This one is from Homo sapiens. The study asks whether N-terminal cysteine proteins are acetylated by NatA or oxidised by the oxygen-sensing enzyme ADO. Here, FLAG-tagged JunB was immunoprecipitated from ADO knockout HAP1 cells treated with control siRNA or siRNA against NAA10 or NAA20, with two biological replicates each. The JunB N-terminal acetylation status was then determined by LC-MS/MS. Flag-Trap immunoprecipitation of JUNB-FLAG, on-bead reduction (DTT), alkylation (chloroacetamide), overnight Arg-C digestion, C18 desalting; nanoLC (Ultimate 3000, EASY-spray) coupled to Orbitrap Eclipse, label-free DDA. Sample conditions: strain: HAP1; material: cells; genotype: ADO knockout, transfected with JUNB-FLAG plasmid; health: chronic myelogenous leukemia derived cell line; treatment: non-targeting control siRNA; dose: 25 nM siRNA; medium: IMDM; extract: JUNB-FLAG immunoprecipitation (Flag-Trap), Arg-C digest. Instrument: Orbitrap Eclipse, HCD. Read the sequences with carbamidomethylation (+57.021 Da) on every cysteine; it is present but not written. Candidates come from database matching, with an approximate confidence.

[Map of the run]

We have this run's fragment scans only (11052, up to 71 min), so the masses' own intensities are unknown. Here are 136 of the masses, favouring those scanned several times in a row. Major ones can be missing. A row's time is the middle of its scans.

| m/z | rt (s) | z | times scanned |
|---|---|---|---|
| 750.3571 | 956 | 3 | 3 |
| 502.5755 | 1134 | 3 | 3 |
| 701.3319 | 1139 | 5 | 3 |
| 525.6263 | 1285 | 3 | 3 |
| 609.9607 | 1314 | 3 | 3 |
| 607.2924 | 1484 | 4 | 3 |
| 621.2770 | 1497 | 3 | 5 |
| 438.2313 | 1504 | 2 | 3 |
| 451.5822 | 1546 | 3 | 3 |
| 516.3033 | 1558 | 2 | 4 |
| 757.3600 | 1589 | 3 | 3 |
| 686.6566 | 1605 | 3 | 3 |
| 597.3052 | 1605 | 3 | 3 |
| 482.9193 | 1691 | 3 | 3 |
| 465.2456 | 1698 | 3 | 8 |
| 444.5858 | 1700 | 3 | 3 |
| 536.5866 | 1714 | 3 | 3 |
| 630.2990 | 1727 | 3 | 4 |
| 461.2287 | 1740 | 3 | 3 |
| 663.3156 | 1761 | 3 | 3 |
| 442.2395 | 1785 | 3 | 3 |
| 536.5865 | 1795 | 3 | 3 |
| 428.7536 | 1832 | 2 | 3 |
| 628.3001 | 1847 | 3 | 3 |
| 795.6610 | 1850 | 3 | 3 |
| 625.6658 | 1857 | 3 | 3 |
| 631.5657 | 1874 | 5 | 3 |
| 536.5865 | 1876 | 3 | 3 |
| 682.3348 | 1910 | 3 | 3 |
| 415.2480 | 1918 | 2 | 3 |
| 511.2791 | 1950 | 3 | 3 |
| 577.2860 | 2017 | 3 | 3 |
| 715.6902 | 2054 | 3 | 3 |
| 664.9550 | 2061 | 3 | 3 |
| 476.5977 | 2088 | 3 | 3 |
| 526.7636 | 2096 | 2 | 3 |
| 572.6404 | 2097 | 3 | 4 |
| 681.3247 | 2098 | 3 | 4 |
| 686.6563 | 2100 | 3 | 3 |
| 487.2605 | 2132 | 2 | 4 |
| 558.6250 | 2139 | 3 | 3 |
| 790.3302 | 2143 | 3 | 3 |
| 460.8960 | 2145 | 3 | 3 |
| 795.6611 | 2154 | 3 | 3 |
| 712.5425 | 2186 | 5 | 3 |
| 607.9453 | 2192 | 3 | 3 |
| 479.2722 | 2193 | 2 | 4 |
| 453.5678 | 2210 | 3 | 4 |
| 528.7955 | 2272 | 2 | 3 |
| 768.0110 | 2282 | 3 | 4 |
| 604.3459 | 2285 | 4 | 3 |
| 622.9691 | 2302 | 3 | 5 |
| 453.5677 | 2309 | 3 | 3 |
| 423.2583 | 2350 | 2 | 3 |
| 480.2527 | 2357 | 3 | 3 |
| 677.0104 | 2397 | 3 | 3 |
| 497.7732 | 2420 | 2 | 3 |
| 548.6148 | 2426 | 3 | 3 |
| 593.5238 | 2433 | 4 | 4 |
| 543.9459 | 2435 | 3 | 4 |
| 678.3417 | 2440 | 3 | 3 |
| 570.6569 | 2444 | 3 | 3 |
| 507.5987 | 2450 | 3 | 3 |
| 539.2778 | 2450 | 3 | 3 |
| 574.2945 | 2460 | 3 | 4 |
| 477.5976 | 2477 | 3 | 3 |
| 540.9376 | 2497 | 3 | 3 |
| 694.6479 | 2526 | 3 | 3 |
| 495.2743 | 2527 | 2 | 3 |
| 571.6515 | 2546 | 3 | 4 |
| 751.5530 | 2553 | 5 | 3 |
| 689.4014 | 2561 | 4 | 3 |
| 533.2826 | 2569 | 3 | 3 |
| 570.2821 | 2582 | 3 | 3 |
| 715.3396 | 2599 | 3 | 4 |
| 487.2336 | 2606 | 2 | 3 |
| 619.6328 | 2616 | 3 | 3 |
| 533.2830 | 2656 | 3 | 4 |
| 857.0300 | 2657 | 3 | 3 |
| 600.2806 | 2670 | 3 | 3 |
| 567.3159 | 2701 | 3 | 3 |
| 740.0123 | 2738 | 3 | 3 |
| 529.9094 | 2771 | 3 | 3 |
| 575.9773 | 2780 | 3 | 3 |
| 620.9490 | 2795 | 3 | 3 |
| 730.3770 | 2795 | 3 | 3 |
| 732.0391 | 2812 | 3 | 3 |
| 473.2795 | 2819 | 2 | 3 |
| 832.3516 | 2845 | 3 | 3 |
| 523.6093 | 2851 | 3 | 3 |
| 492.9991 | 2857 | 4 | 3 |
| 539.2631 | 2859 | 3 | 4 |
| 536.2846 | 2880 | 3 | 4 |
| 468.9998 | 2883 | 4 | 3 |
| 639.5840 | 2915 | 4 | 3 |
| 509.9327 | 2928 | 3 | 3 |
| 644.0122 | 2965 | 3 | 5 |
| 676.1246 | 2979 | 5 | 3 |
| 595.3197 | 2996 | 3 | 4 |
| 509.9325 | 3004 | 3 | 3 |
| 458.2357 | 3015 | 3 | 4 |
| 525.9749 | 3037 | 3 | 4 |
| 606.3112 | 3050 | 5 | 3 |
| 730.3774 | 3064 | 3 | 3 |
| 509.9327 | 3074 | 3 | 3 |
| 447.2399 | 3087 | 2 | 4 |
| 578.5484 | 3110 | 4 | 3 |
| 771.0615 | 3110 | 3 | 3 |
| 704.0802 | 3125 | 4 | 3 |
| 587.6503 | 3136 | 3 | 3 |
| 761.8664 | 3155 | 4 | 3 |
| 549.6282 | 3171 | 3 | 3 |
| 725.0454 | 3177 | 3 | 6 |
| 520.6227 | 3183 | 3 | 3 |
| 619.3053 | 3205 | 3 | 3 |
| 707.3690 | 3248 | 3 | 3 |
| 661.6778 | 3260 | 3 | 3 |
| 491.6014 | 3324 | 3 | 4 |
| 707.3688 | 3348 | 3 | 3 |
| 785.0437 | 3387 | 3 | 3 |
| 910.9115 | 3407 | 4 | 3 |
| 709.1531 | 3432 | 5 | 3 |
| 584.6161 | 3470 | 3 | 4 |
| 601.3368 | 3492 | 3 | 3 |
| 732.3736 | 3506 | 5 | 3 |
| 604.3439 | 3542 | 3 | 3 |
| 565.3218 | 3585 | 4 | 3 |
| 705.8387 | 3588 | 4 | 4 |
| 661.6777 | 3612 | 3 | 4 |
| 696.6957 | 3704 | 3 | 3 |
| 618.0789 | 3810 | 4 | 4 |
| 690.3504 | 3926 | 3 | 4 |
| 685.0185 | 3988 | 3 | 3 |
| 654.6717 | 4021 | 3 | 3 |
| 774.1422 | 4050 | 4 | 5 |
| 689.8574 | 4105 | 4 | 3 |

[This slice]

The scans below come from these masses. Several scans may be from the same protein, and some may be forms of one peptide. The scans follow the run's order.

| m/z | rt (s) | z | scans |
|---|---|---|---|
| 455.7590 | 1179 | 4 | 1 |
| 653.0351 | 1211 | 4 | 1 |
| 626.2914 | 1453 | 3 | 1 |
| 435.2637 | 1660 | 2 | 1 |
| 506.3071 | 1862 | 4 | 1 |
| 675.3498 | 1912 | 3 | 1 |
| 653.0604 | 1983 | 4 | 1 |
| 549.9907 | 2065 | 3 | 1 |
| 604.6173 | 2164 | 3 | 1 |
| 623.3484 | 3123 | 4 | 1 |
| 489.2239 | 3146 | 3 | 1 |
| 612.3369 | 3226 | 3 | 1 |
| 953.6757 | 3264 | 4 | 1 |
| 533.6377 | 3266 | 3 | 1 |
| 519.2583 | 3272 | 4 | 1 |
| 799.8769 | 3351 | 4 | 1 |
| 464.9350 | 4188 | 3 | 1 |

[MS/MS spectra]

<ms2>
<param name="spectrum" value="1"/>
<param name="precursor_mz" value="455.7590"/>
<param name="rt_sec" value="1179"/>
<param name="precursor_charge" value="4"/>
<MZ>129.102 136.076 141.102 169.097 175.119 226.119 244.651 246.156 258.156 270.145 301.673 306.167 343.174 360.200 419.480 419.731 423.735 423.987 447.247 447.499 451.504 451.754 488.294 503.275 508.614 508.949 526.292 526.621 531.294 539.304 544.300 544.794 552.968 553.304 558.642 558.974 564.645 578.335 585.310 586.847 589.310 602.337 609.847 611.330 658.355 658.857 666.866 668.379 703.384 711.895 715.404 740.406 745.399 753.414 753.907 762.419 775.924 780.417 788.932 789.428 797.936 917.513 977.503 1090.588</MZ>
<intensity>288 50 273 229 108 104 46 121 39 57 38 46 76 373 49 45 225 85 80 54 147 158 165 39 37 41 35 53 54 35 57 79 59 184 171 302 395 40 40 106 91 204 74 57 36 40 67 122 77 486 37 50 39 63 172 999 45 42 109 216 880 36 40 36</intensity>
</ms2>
Interpretation: KPATSYVRTTINKNAR
Match confidence: firm, 99%
From: Large ribosomal subunit protein eL28 (RPL28, P46779)
Interpreted peaks: 136.076: Imm-Y | 141.102: int PA-CO | 169.097: int PA | 175.119: y1 | 244.651: y4^2+ | 246.156: y2 | 258.156: int RT | 270.145: int PAT | 301.673: y5^2+ | 343.174: y3-NH3 | 360.200: y3 | 423.735: y15^4+ | 423.987: y15^4+ M+1 | 451.504: prec-NH3^4+ | 451.754: prec-NH3^4+ M+1 | 488.294: y4 | 508.614: y13^3+ | 508.949: y13^3+ M+1 | 544.300: b10-H2O^2+ | 544.794: b10-NH3^2+ | 553.304: b10^2+ | 564.645: y15^3+ | 578.335: y10-NH3^2+ | 585.310: y5-NH3 | 586.847: y10^2+ | 602.337: y5 | 609.847: b11^2+ | 658.355: b12-NH3^2+ | 658.857: b12-NH3^2+ M+1 | 666.866: b12^2+ | 668.379: y11^2+ | 703.384: y12-NH3^2+ | 711.895: y12^2+ | 753.414: y13-H2O^2+ | 753.907: y13-NH3^2+ | 762.419: y13^2+ | 788.932: y14-H2O^2+ | 789.428: y14-NH3^2+ | 797.936: y14^2+ | 917.513: y8

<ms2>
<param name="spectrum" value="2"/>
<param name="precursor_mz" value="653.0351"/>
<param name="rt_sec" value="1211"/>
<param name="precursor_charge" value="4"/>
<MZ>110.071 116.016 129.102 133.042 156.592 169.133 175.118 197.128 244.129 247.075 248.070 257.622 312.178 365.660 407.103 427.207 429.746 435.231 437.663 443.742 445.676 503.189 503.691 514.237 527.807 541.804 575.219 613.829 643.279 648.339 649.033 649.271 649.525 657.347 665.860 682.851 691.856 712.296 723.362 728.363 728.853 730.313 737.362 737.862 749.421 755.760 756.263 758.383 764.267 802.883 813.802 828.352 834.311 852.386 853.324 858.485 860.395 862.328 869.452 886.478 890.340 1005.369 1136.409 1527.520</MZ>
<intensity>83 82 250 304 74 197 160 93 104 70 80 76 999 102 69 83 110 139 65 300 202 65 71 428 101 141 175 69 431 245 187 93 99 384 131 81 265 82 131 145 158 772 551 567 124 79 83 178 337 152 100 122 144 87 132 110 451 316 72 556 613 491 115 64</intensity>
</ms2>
Interpretation: KDKTLYHPVSGSCMDCSESDHR
Match confidence: firm, 99%
From: Polypeptide N-acetylgalactosaminyltransferase 10 (GALNT10, Q86SR1)
Interpreted peaks: 110.071: Imm-H | 133.042: Imm-C(cam) | 156.592: y2^2+ | 169.133: int PV-CO | 175.118: y1 | 197.128: int PV | 244.129: b2 | 247.075: int MD | 248.070: int SC | 257.622: y4^2+ | 312.178: y2 | 365.660: y6^2+ | 407.103: int CMD | 427.207: y3 | 435.231: b7-NH3^2+ | 443.742: b7^2+ | 445.676: y7^2+ | 503.189: y8^2+ | 503.691: y8^2+ M+1 | 514.237: y4 | 541.804: b9^2+ | 575.219: y15^3+ | 613.829: b11^2+ | 643.279: y5 | 648.339: b12-H2O^2+ | 657.347: b12^2+ | 712.296: y6-H2O | 728.363: b13-H2O^2+ | 728.853: b13-NH3^2+ | 730.313: y6 | 737.362: b13^2+ | 737.862: b13^2+ M+1 | 749.421: b6 | 755.760: y13-NH3^2+ | 756.263: y13-NH3^2+ M+1 | 764.267: y13^2+ | 802.883: b14^2+ | 813.802: y14^2+ | 853.324: y15-H2O^2+ | 858.485: a7 | 860.395: b15^2+ | 862.328: y15^2+ | 869.452: b7-NH3 | 886.478: b7 | 890.340: y7 | 1005.369: y8 | 1136.409: y9 | 1527.520: y13

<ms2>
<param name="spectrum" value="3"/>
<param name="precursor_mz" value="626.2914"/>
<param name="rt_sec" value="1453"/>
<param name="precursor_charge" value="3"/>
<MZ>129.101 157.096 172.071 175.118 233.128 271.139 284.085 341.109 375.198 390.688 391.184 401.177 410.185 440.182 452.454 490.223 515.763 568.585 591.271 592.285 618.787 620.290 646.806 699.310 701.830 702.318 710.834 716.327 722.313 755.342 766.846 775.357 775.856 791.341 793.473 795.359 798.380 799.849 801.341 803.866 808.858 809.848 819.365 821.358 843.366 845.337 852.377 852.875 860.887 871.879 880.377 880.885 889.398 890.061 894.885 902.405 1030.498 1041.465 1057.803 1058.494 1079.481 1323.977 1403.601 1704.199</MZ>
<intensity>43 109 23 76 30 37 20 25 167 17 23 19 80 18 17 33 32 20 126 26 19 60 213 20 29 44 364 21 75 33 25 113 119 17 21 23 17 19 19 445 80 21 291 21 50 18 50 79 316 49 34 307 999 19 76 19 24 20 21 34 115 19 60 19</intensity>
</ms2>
Interpretation: VGNGEQGRPYPMTDAER
Match confidence: firm, 99%
From: Polypeptide N-acetylgalactosaminyltransferase 10 (GALNT10, Q86SR1)
Interpreted peaks: 129.101: a2 | 157.096: b2 | 172.071: int GN | 175.118: y1 | 271.139: b3 | 375.198: y3 | 390.688: b8-H2O^2+ | 391.184: b8-NH3^2+ | 401.177: y7-H2O^2+ | 410.185: y7^2+ | 440.182: b5-NH3 | 490.223: y4 | 591.271: y5 | 620.290: prec-H2O^3+ | 646.806: y11^2+ | 701.830: y12-H2O^2+ | 702.318: y12-NH3^2+ | 710.834: y12^2+ | 722.313: y6 | 766.846: y13-NH3^2+ | 775.357: y13^2+ | 775.856: y13^2+ M+1 | 795.359: y14-NH3^2+ | 798.380: b8 | 803.866: y14^2+ | 819.365: y7 | 843.366: b16-NH3^2+ | 852.377: y15-NH3^2+ | 852.875: y15-NH3^2+ M+1 | 860.887: y15^2+ | 880.885: y16-NH3^2+ | 889.398: y16^2+ | 1030.498: a10 | 1041.465: b10-NH3 | 1058.494: b10 | 1079.481: y9

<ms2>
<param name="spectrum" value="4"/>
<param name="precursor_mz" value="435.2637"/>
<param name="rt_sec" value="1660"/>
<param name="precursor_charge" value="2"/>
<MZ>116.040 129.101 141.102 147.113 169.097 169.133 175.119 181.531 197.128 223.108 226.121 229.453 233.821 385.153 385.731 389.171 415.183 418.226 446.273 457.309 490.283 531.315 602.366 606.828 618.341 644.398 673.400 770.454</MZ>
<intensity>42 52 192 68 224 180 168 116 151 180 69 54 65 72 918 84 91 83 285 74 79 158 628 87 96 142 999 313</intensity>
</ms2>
Interpretation: VPAGVSLAR
Match confidence: firm, 99%
From: Polypeptide N-acetylgalactosaminyltransferase 10 (GALNT10, Q86SR1)
Interpreted peaks: 141.102: int PA-CO | 169.097: int PA | 169.133: a2 | 175.119: y1 | 197.128: b2 | 226.121: int PAG | 385.731: y8^2+ | 446.273: y4 | 602.366: y6 | 673.400: y7 | 770.454: y8

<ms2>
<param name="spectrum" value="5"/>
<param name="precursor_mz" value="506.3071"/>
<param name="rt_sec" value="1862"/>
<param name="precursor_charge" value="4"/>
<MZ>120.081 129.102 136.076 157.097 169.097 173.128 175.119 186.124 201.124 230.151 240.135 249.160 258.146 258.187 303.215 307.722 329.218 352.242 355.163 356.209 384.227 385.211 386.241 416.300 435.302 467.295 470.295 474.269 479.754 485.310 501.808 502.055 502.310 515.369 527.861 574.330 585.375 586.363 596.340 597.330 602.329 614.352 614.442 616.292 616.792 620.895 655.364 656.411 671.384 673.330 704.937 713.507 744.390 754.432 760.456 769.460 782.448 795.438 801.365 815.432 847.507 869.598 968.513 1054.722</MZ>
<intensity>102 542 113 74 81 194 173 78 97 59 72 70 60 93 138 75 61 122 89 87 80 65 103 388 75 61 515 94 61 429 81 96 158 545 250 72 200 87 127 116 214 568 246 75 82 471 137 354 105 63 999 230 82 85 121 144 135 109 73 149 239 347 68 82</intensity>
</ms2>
Interpretation: KTVGVEPAADGKGVVVVIKR
Match confidence: firm, 99%
From: Large ribosomal subunit protein eL28 (RPL28, P46779)
Interpreted peaks: 129.102: int VG-CO | 157.097: int VG | 169.097: int PA | 173.128: int TV-CO | 175.119: y1 | 186.124: int GK | 201.124: int TV | 230.151: b2 | 240.135: int PAA | 258.146: int TVG | 258.187: y4^2+ | 303.215: y2 | 307.722: y5^2+ | 329.218: b3 | 352.242: y10^3+ | 355.163: int PAAD | 356.209: b7^2+ | 385.211: b12^3+ | 386.241: b4 | 416.300: y3 | 435.302: y8^2+ | 467.295: b5-H2O | 470.295: y14^3+ | 485.310: b5 | 501.808: prec-H2O^4+ | 502.055: prec-NH3^4+ | 502.310: prec-NH3^4+ M+1 | 515.369: y4 | 527.861: y10^2+ | 585.375: y11^2+ | 586.363: a6 | 596.340: b6-H2O | 597.330: b6-NH3 | 614.352: b6 | 614.442: y5 | 620.895: y12^2+ | 655.364: b14^2+ | 656.411: y13^2+ | 704.937: y14^2+ | 713.507: y6 | 754.432: b16^2+ | 760.456: y15-H2O^2+ | 769.460: y15^2+ | 782.448: b8 | 847.507: y17^2+ | 869.598: y8 | 968.513: b10 | 1054.722: y10

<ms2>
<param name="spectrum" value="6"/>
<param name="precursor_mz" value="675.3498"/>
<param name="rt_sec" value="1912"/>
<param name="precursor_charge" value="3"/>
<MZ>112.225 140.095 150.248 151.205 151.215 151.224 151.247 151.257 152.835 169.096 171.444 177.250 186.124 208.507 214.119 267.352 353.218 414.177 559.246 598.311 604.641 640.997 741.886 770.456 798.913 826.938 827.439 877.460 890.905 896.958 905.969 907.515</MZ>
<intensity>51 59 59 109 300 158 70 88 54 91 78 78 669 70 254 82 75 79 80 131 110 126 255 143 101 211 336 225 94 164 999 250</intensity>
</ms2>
Interpretation: NVGTGLCADTKHGALGSPLR
Match confidence: good, 90%
From: Polypeptide N-acetylgalactosaminyltransferase 10 (GALNT10, Q86SR1)
Interpreted peaks: 186.124: a2 | 214.119: b2 | 741.886: y14^2+ | 770.456: y8 | 826.938: y16^2+ | 827.439: y16^2+ M+1 | 877.460: y17^2+ | 896.958: y18-H2O^2+ | 905.969: y18^2+ | 907.515: y9

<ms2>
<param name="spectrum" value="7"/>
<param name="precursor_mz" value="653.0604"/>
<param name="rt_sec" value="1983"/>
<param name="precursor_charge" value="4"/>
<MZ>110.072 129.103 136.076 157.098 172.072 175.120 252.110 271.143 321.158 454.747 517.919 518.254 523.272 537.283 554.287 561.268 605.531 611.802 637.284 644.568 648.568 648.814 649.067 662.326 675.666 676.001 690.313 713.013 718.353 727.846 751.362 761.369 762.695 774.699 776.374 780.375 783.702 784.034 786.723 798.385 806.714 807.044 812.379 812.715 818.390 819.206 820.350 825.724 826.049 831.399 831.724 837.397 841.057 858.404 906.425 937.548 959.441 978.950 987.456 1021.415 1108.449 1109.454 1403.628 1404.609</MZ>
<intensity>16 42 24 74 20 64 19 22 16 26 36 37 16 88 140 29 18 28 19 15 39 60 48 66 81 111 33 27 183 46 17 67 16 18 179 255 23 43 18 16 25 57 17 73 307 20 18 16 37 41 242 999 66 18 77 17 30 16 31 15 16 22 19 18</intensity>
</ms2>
Against scan 3, this peptide measures about 732.36 Da heavier. The peaks in common include that scan's b2, b3, b8 and y1. Moved by the same mass, divided by the ion's charge: that scan's y7^2+ to 776.374 (y13^2+ here).
Interpretation: VGNGEQGRPYPMTDAERVDQAYR
Match confidence: firm, 99%
From: Polypeptide N-acetylgalactosaminyltransferase 10 (GALNT10, Q86SR1)
Interpreted peaks: 129.103: a2 | 136.076: Imm-Y | 157.098: b2 | 172.072: int GN | 175.120: y1 | 271.143: b3 | 321.158: y2-NH3 | 517.919: y13^3+ | 518.254: y13^3+ M+1 | 537.283: y4 | 554.287: y9^2+ | 611.802: y10^2+ | 648.568: prec-H2O^4+ | 648.814: prec-NH3^4+ | 649.067: prec-NH3^4+ M+1 | 662.326: y11^2+ | 675.666: y17^3+ | 676.001: y17^3+ M+1 | 718.353: y18^3+ | 727.846: y12^2+ | 761.369: y19^3+ | 776.374: y13^2+ | 780.375: y20^3+ | 798.385: b8 | 812.379: b22^3+ | 818.390: y21^3+ | 837.397: y22^3+ | 906.425: y15^2+
Probable second peptide in the scan: GLVAAYSGESDSEEEQER (3+, m/z 652.62): 561.268: y4 | 690.313: y5 | 1021.415: y8 | 1108.449: y9

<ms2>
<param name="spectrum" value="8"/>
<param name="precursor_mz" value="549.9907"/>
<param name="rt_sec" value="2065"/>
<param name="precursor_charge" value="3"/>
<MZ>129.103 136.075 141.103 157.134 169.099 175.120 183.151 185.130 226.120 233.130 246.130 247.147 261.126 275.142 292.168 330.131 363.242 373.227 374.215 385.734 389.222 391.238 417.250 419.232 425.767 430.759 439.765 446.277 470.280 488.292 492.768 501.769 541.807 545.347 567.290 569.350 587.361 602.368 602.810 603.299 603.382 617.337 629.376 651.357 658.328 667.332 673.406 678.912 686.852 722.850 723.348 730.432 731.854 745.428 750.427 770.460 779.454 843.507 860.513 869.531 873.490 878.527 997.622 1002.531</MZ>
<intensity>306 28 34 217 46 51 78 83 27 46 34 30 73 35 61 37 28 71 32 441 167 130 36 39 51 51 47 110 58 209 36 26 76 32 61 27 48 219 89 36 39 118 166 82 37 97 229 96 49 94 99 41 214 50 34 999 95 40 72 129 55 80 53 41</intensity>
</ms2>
Compared with scan 4, the neutral mass is about 778.44 Da heavier. Shared peaks include scan 4's y1, y4, y6, y7, y8 and y8^2+.
Interpretation: KYVPYKVPAGVSLAR
Match confidence: firm, 99%
From: Polypeptide N-acetylgalactosaminyltransferase 10 (GALNT10, Q86SR1)
Interpreted peaks: 136.075: Imm-Y | 141.103: int PA-CO | 169.099: int PA | 175.120: y1 | 226.120: int PAG | 233.130: int PY-CO | 261.126: int PY | 275.142: b2-NH3 | 292.168: b2 | 363.242: a3 | 373.227: b3-H2O | 374.215: b3-NH3 | 385.734: y8^2+ | 389.222: int PYK | 391.238: b3 | 430.759: b7-H2O^2+ | 439.765: b7^2+ | 446.277: y4 | 470.280: b4-H2O | 488.292: b4 | 545.347: y5 | 602.368: y6 | 629.376: y12^2+ | 651.357: b5 | 673.406: y7 | 678.912: y13^2+ | 770.460: y8 | 779.454: b6 | 860.513: b7-H2O | 869.531: y9 | 878.527: b7 | 997.622: y10
Probable second peptide in the scan: ALEEAMEQKAELER (3+, m/z 549.61): 185.130: b2 | 417.250: y3 | 745.428: y6 | 873.490: y7 | 1002.531: y8

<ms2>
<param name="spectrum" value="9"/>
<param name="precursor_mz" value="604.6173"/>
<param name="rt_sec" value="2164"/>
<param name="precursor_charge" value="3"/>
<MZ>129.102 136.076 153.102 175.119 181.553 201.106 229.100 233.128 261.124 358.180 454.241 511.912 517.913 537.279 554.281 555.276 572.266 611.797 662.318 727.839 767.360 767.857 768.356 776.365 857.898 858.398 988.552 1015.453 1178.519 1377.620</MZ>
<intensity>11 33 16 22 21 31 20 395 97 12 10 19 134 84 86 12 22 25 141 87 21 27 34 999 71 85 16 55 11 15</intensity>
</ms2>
Against scan 7, this peptide measures about 797.38 Da lighter. Recurring here: that scan's y1, y4, y9^2+, y10^2+, y11^2+, y12^2+, y13^2+ and y13^3+.
Interpretation: PYPMTDAERVDQAYR
Match confidence: firm, 99%
From: Polypeptide N-acetylgalactosaminyltransferase 10 (GALNT10, Q86SR1)
Interpreted peaks: 136.076: Imm-Y | 175.119: y1 | 201.106: int PM-CO | 229.100: int PM | 233.128: a2 | 261.124: b2 | 358.180: b3 | 454.241: y7^2+ | 517.913: y13^3+ | 537.279: y4 | 554.281: y9^2+ | 572.266: b10-NH3^2+ | 611.797: y10^2+ | 662.318: y11^2+ | 727.839: y12^2+ | 767.360: y13-H2O^2+ | 767.857: y13-NH3^2+ | 768.356: y13-NH3^2+ M+1 | 776.365: y13^2+ | 857.898: y14^2+ | 858.398: y14^2+ M+1

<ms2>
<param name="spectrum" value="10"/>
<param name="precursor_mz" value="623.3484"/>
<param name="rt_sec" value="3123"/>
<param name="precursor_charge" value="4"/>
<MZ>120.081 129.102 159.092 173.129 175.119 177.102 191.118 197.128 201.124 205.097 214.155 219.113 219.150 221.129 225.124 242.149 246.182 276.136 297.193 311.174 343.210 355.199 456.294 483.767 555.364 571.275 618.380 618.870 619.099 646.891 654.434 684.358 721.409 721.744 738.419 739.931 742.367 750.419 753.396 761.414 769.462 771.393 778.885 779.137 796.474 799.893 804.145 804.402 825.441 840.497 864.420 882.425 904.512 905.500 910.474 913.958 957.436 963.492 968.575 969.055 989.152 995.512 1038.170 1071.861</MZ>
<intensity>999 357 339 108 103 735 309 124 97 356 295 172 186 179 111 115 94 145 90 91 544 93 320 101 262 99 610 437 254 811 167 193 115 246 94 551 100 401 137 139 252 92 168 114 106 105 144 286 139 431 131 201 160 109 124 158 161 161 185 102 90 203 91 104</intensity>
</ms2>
Interpretation: QLSPEKSEIWGPGLKADVVLPAR
Match confidence: firm, 99%
From: Protein O-glucosyltransferase 2 (POGLUT2, Q6UW63)
Interpreted peaks: 159.092: Imm-W | 173.129: int LS-CO | 175.119: y1 | 201.124: int LS | 214.155: a2 | 225.124: b2-NH3 | 242.149: b2 | 311.174: b3-H2O | 343.210: y3 | 355.199: int PEK | 456.294: y4 | 555.364: y5 | 571.275: int PEKSE | 618.380: y12^2+ | 619.099: prec-NH3^4+ | 646.891: y13^2+ | 654.434: y6 | 684.358: int PEKSEI | 721.409: y20^3+ | 721.744: y20^3+ M+1 | 739.931: y14^2+ | 750.419: y21^3+ | 753.396: b14-NH3^2+ | 769.462: y7 | 796.474: y15^2+ | 840.497: y8 | 882.425: b8-NH3 | 904.512: y17^2+ | 910.474: b17-NH3^2+ | 995.512: b9-NH3

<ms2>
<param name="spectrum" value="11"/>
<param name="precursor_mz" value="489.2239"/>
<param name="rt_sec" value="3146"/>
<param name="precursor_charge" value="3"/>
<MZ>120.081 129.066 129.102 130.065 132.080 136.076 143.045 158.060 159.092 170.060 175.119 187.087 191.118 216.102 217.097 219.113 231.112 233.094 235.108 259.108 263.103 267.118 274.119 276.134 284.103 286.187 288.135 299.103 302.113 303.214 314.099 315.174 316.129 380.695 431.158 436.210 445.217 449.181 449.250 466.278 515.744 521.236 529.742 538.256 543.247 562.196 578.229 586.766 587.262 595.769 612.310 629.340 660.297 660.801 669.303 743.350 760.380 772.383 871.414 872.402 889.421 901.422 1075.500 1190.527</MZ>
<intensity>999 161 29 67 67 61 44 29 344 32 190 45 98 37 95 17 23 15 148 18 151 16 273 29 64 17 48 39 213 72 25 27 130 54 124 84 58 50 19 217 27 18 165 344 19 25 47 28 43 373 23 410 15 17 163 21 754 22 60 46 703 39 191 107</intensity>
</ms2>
Interpretation: GAFDWEMYYKR
Match confidence: firm, 99%
From: Polypeptide N-acetylgalactosaminyltransferase 10 (GALNT10, Q86SR1) (or a close relative)
Interpreted peaks: 120.081: Imm-F | 129.066: b2 | 136.076: Imm-Y | 159.092: Imm-W | 175.119: y1 | 191.118: int AF-CO | 219.113: int AF | 235.108: int FD-CO | 263.103: int FD | 274.119: int DW-CO | 276.134: b3 | 286.187: y2-NH3 | 288.135: int WE-CO | 302.113: int DW | 303.214: y2 | 315.174: y4^2+ | 316.129: int WE | 380.695: y5^2+ | 431.158: int DWE | 436.210: y6-H2O^2+ | 445.217: y6^2+ | 449.181: int FDW | 449.250: y3-NH3 | 466.278: y3 | 529.742: y7-NH3^2+ | 538.256: y7^2+ | 562.196: int DWEM | 586.766: y8-H2O^2+ | 595.769: y8^2+ | 612.310: y4-NH3 | 629.340: y4 | 660.297: y9-H2O^2+ | 660.801: y9-H2O^2+ M+1 | 669.303: y9^2+ | 743.350: y5-NH3 | 760.380: y5 | 871.414: y6-H2O | 872.402: y6-NH3 | 889.421: y6 | 1075.500: y7 | 1190.527: y8

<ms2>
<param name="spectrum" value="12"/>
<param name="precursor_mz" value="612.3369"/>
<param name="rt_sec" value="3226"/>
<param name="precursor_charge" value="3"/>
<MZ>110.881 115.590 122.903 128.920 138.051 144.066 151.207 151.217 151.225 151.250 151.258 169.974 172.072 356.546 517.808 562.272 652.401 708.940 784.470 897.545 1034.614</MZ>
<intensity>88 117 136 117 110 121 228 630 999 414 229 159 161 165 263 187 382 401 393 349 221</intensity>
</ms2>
Interpretation: GNSCLVGLHIASPQLLR
Match confidence: good, 90%
From: Zinc finger protein 839 (ZNF839, A8K0R7)
Interpreted peaks: 172.072: b2 | 517.808: y9^2+ | 652.401: y12^2+ | 708.940: y13^2+ | 784.470: y7 | 897.545: y8 | 1034.614: y9

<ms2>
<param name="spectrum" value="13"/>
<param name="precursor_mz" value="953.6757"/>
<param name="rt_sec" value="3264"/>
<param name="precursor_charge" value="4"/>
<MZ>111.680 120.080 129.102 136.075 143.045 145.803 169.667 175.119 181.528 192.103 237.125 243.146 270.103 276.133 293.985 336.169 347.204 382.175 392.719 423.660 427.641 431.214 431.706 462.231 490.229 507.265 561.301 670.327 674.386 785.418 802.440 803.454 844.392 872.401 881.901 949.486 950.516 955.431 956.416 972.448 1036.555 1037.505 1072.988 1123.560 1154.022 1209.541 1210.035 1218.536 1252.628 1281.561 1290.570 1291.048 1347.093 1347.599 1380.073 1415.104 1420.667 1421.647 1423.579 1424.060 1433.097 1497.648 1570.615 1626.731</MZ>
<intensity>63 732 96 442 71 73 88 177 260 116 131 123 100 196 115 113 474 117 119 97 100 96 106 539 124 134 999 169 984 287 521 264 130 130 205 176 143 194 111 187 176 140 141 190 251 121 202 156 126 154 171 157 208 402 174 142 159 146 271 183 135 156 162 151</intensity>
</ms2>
Interpretation: YTNKYSSQFGGGSQYAYFHEEDESSFQLVDTAR
Match confidence: firm, 99%
From: Eukaryotic translation initiation factor 3 subunit D (EIF3D, O15371)
Interpreted peaks: 120.080: Imm-F | 136.075: Imm-Y | 175.119: y1 | 237.125: a2 | 243.146: int NK | 276.133: int QF | 347.204: y3 | 382.175: int AYF | 392.719: y7-H2O^2+ | 462.231: y4 | 490.229: b4-NH3 | 507.265: b4 | 561.301: y5 | 670.327: b5 | 674.386: y6 | 785.418: y7-NH3 | 802.440: y7 | 844.392: b7 | 881.901: y15^2+ | 955.431: y16^2+ | 972.448: b8 | 1036.555: y9 | 1123.560: y10 | 1154.022: y19^2+ | 1209.541: y20-NH3^2+ | 1210.035: y20-NH3^2+ M+1 | 1252.628: y11 | 1281.561: y22-NH3^2+ | 1290.570: b12 | 1347.093: y24^2+ | 1347.599: y24^2+ M+1 | 1380.073: b24-NH3^2+ | 1423.579: b25-NH3^2+

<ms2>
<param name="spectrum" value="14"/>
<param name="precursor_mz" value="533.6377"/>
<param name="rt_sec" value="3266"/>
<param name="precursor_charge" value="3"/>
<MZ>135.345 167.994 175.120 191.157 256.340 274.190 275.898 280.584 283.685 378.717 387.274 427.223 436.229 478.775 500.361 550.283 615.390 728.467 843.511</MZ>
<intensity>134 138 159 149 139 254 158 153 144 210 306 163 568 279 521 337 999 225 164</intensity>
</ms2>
Interpretation: RWKLGDDIDLIVR
Match confidence: firm, 99%
From: Eukaryotic translation initiation factor 3 subunit D (EIF3D, O15371)
Interpreted peaks: 175.120: y1 | 274.190: y2 | 283.685: b4-H2O^2+ | 378.717: b6^2+ | 387.274: y3 | 427.223: b7-H2O^2+ | 436.229: b7^2+ | 500.361: y4 | 550.283: b9^2+ | 615.390: y5 | 728.467: y6 | 843.511: y7

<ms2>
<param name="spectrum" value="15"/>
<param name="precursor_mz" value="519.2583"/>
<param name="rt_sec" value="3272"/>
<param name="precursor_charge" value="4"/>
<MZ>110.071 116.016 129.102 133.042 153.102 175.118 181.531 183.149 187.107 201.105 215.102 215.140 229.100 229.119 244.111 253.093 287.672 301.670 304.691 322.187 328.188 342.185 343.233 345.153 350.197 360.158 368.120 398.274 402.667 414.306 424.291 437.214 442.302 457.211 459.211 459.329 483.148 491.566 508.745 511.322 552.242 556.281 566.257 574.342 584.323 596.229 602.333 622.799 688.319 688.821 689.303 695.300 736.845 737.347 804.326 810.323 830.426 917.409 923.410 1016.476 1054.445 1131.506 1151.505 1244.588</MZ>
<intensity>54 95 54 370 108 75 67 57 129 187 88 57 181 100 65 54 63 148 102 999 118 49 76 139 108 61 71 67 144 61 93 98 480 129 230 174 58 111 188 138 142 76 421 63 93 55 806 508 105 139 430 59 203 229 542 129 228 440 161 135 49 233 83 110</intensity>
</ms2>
Interpretation: KTIVCPMIDVIDHDDFR
Match confidence: firm, 99%
From: Polypeptide N-acetylgalactosaminyltransferase 10 (GALNT10, Q86SR1)
Interpreted peaks: 110.071: Imm-H | 133.042: Imm-C(cam) | 175.118: y1 | 187.107: int DV-CO | 201.105: int PM-CO | 215.102: int DV | 215.140: int TI | 229.100: int PM | 229.119: int ID | 253.093: int DH | 301.670: b5^2+ | 322.187: y2 | 328.188: int IDV | 342.185: int PMI | 343.233: b3 | 345.153: y5^2+ | 350.197: b6^2+ | 360.158: int MID | 368.120: int DHD | 402.667: y6^2+ | 414.306: a4 | 424.291: b4-H2O | 437.214: y3 | 442.302: b4 | 457.211: int PMID | 459.211: y7^2+ | 483.148: int DHDD | 491.566: y12^3+ | 508.745: y8^2+ | 552.242: y4 | 556.281: int PMIDV | 566.257: y9^2+ | 574.342: a5 | 584.323: b5-H2O | 602.333: b5 | 622.799: y10^2+ | 688.319: y11^2+ | 688.821: y11^2+ M+1 | 689.303: y5 | 736.845: y12^2+ | 737.347: y12^2+ M+1 | 804.326: y6 | 830.426: b7 | 917.409: y7 | 1016.476: y8 | 1131.506: y9 | 1244.588: y10

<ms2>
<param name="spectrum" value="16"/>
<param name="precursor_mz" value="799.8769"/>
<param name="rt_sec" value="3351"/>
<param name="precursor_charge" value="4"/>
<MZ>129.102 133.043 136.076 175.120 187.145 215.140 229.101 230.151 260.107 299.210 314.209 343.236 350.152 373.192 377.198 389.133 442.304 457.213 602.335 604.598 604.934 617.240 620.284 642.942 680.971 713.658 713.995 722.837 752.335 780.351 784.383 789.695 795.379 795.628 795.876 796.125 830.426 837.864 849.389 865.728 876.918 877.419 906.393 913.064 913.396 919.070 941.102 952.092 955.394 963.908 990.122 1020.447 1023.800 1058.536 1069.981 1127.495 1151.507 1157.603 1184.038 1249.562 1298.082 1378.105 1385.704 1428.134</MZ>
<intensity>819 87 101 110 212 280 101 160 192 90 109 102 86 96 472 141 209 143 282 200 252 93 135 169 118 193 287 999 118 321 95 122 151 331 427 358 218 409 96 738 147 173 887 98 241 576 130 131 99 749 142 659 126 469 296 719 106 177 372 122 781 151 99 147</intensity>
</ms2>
Relative to scan 15, this peptide measures about 1122.47 Da heavier. Shared peaks include scan 15's b3, b4, b5, b7 and y1. Moved by the same mass, divided by the ion's charge: that scan's y5^2+ to 906.393 (y15^2+ here), y6^2+ to 963.908 (y16^2+ here), y7^2+ to 1020.447 (y17^2+ here), y8^2+ to 1069.981 (y18^2+ here), y9^2+ to 1127.495 (y19^2+ here).
Interpretation: KTIVCPMIDVIDHDDFRYETQAGDAMR
Match confidence: firm, 99%
From: Polypeptide N-acetylgalactosaminyltransferase 10 (GALNT10, Q86SR1)
Interpreted peaks: 133.043: Imm-C(cam) | 136.076: Imm-Y | 175.120: y1 | 187.145: int TI-CO | 215.140: int TI | 229.101: int PM | 230.151: b2 | 260.107: int VC | 314.209: int TIV | 343.236: b3 | 373.192: int IVC | 377.198: y3 | 389.133: int CPM | 442.304: b4 | 457.213: int PMID | 602.335: b5 | 604.598: y15^3+ | 604.934: y15^3+ M+1 | 620.284: y6 | 642.942: y16^3+ | 713.658: y18^3+ | 713.995: y18^3+ M+1 | 722.837: y12^2+ | 780.351: y13^2+ | 789.695: y20^3+ | 795.379: prec-H2O^4+ | 795.628: prec-NH3^4+ | 795.876: prec-NH3^4+ M+1 | 796.125: prec-NH3^4+ M+2 | 830.426: b7 | 837.864: y14^2+ | 849.389: y8 | 865.728: y22^3+ | 876.918: b15^2+ | 877.419: b15^2+ M+1 | 906.393: y15^2+ | 919.070: y23^3+ | 952.092: y24^3+ | 955.394: y16-NH3^2+ | 963.908: y16^2+ | 1020.447: y17^2+ | 1058.536: b9 | 1069.981: y18^2+ | 1127.495: y19^2+ | 1157.603: b10 | 1184.038: y20^2+ | 1249.562: y21^2+ | 1298.082: y22^2+ | 1378.105: y23^2+ | 1385.704: b12

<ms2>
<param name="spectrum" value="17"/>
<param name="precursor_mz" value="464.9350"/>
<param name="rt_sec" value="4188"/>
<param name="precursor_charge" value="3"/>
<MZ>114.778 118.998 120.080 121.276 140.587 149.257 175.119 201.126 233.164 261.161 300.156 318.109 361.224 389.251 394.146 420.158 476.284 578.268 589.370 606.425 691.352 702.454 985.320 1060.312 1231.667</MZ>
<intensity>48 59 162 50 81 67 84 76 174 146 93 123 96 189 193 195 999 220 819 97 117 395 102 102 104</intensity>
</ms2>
Interpretation: IFMDAILLSLTR
Match confidence: firm, 99%
From: Protein O-glucosyltransferase 2 (POGLUT2, Q6UW63)
Interpreted peaks: 120.080: Imm-F | 175.119: y1 | 201.126: int LS | 233.164: a2 | 261.161: b2 | 300.156: int DAI | 389.251: y3 | 394.146: int FMD | 476.284: y4 | 578.268: b5 | 589.370: y5 | 691.352: b6 | 702.454: y6

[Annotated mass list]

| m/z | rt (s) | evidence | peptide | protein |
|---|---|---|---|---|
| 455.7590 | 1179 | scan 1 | KPATSYVRTTINKNAR | RPL28 |
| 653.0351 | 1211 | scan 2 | KDKTLYHPVSGSCMDCSESDHR | GALNT10 |
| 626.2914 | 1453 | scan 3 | VGNGEQGRPYPMTDAER | GALNT10 |
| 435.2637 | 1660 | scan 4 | VPAGVSLAR | GALNT10 |
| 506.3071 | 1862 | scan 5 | KTVGVEPAADGKGVVVVIKR | RPL28 |
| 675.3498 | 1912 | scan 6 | NVGTGLCADTKHGALGSPLR | GALNT10 |
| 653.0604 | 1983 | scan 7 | VGNGEQGRPYPMTDAERVDQAYR | GALNT10 |
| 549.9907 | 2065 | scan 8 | KYVPYKVPAGVSLAR | GALNT10 |
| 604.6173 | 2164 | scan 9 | PYPMTDAERVDQAYR | GALNT10 |
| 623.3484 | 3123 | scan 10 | QLSPEKSEIWGPGLKADVVLPAR | POGLUT2 |
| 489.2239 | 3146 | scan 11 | GAFDWEMYYKR | GALNT10 (or a close relative) |
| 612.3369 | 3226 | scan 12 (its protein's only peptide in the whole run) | GNSCLVGLHIASPQLLR | ZNF839 (rests on one peptide) |
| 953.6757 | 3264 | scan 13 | YTNKYSSQFGGGSQYAYFHEEDESSFQLVDTAR | EIF3D |
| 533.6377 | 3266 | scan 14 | RWKLGDDIDLIVR | EIF3D |
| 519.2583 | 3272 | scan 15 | KTIVCPMIDVIDHDDFR | GALNT10 |
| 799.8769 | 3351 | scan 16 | KTIVCPMIDVIDHDDFRYETQAGDAMR | GALNT10 |
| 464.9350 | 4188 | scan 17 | IFMDAILLSLTR | POGLUT2 |

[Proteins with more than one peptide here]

- Scans 1 and 5: 2 peptides of Large ribosomal subunit protein eL28 (RPL28, P46779). These scans cover residues 47-66 and 72-87 of its 137 residues.
- Scans 2, 3, 4, 6, 7, 8, 9, 11, 15 and 16: 10 peptides of Polypeptide N-acetylgalactosaminyltransferase 10 (GALNT10, Q86SR1). These scans cover residues 87-109, 259-296, 374-388, 465-484 and 551-572 of its 603 residues. 1 of the peptides could also come from a close relative.
- Scans 10 and 17: 2 peptides of Protein O-glucosyltransferase 2 (POGLUT2, Q6UW63). These scans cover residues 26-48 and 212-223 of its 502 residues.
- Scans 13 and 14: 2 peptides of Eukaryotic translation initiation factor 3 subunit D (EIF3D, O15371). These scans cover residues 55-87 and 362-374 of its 548 residues.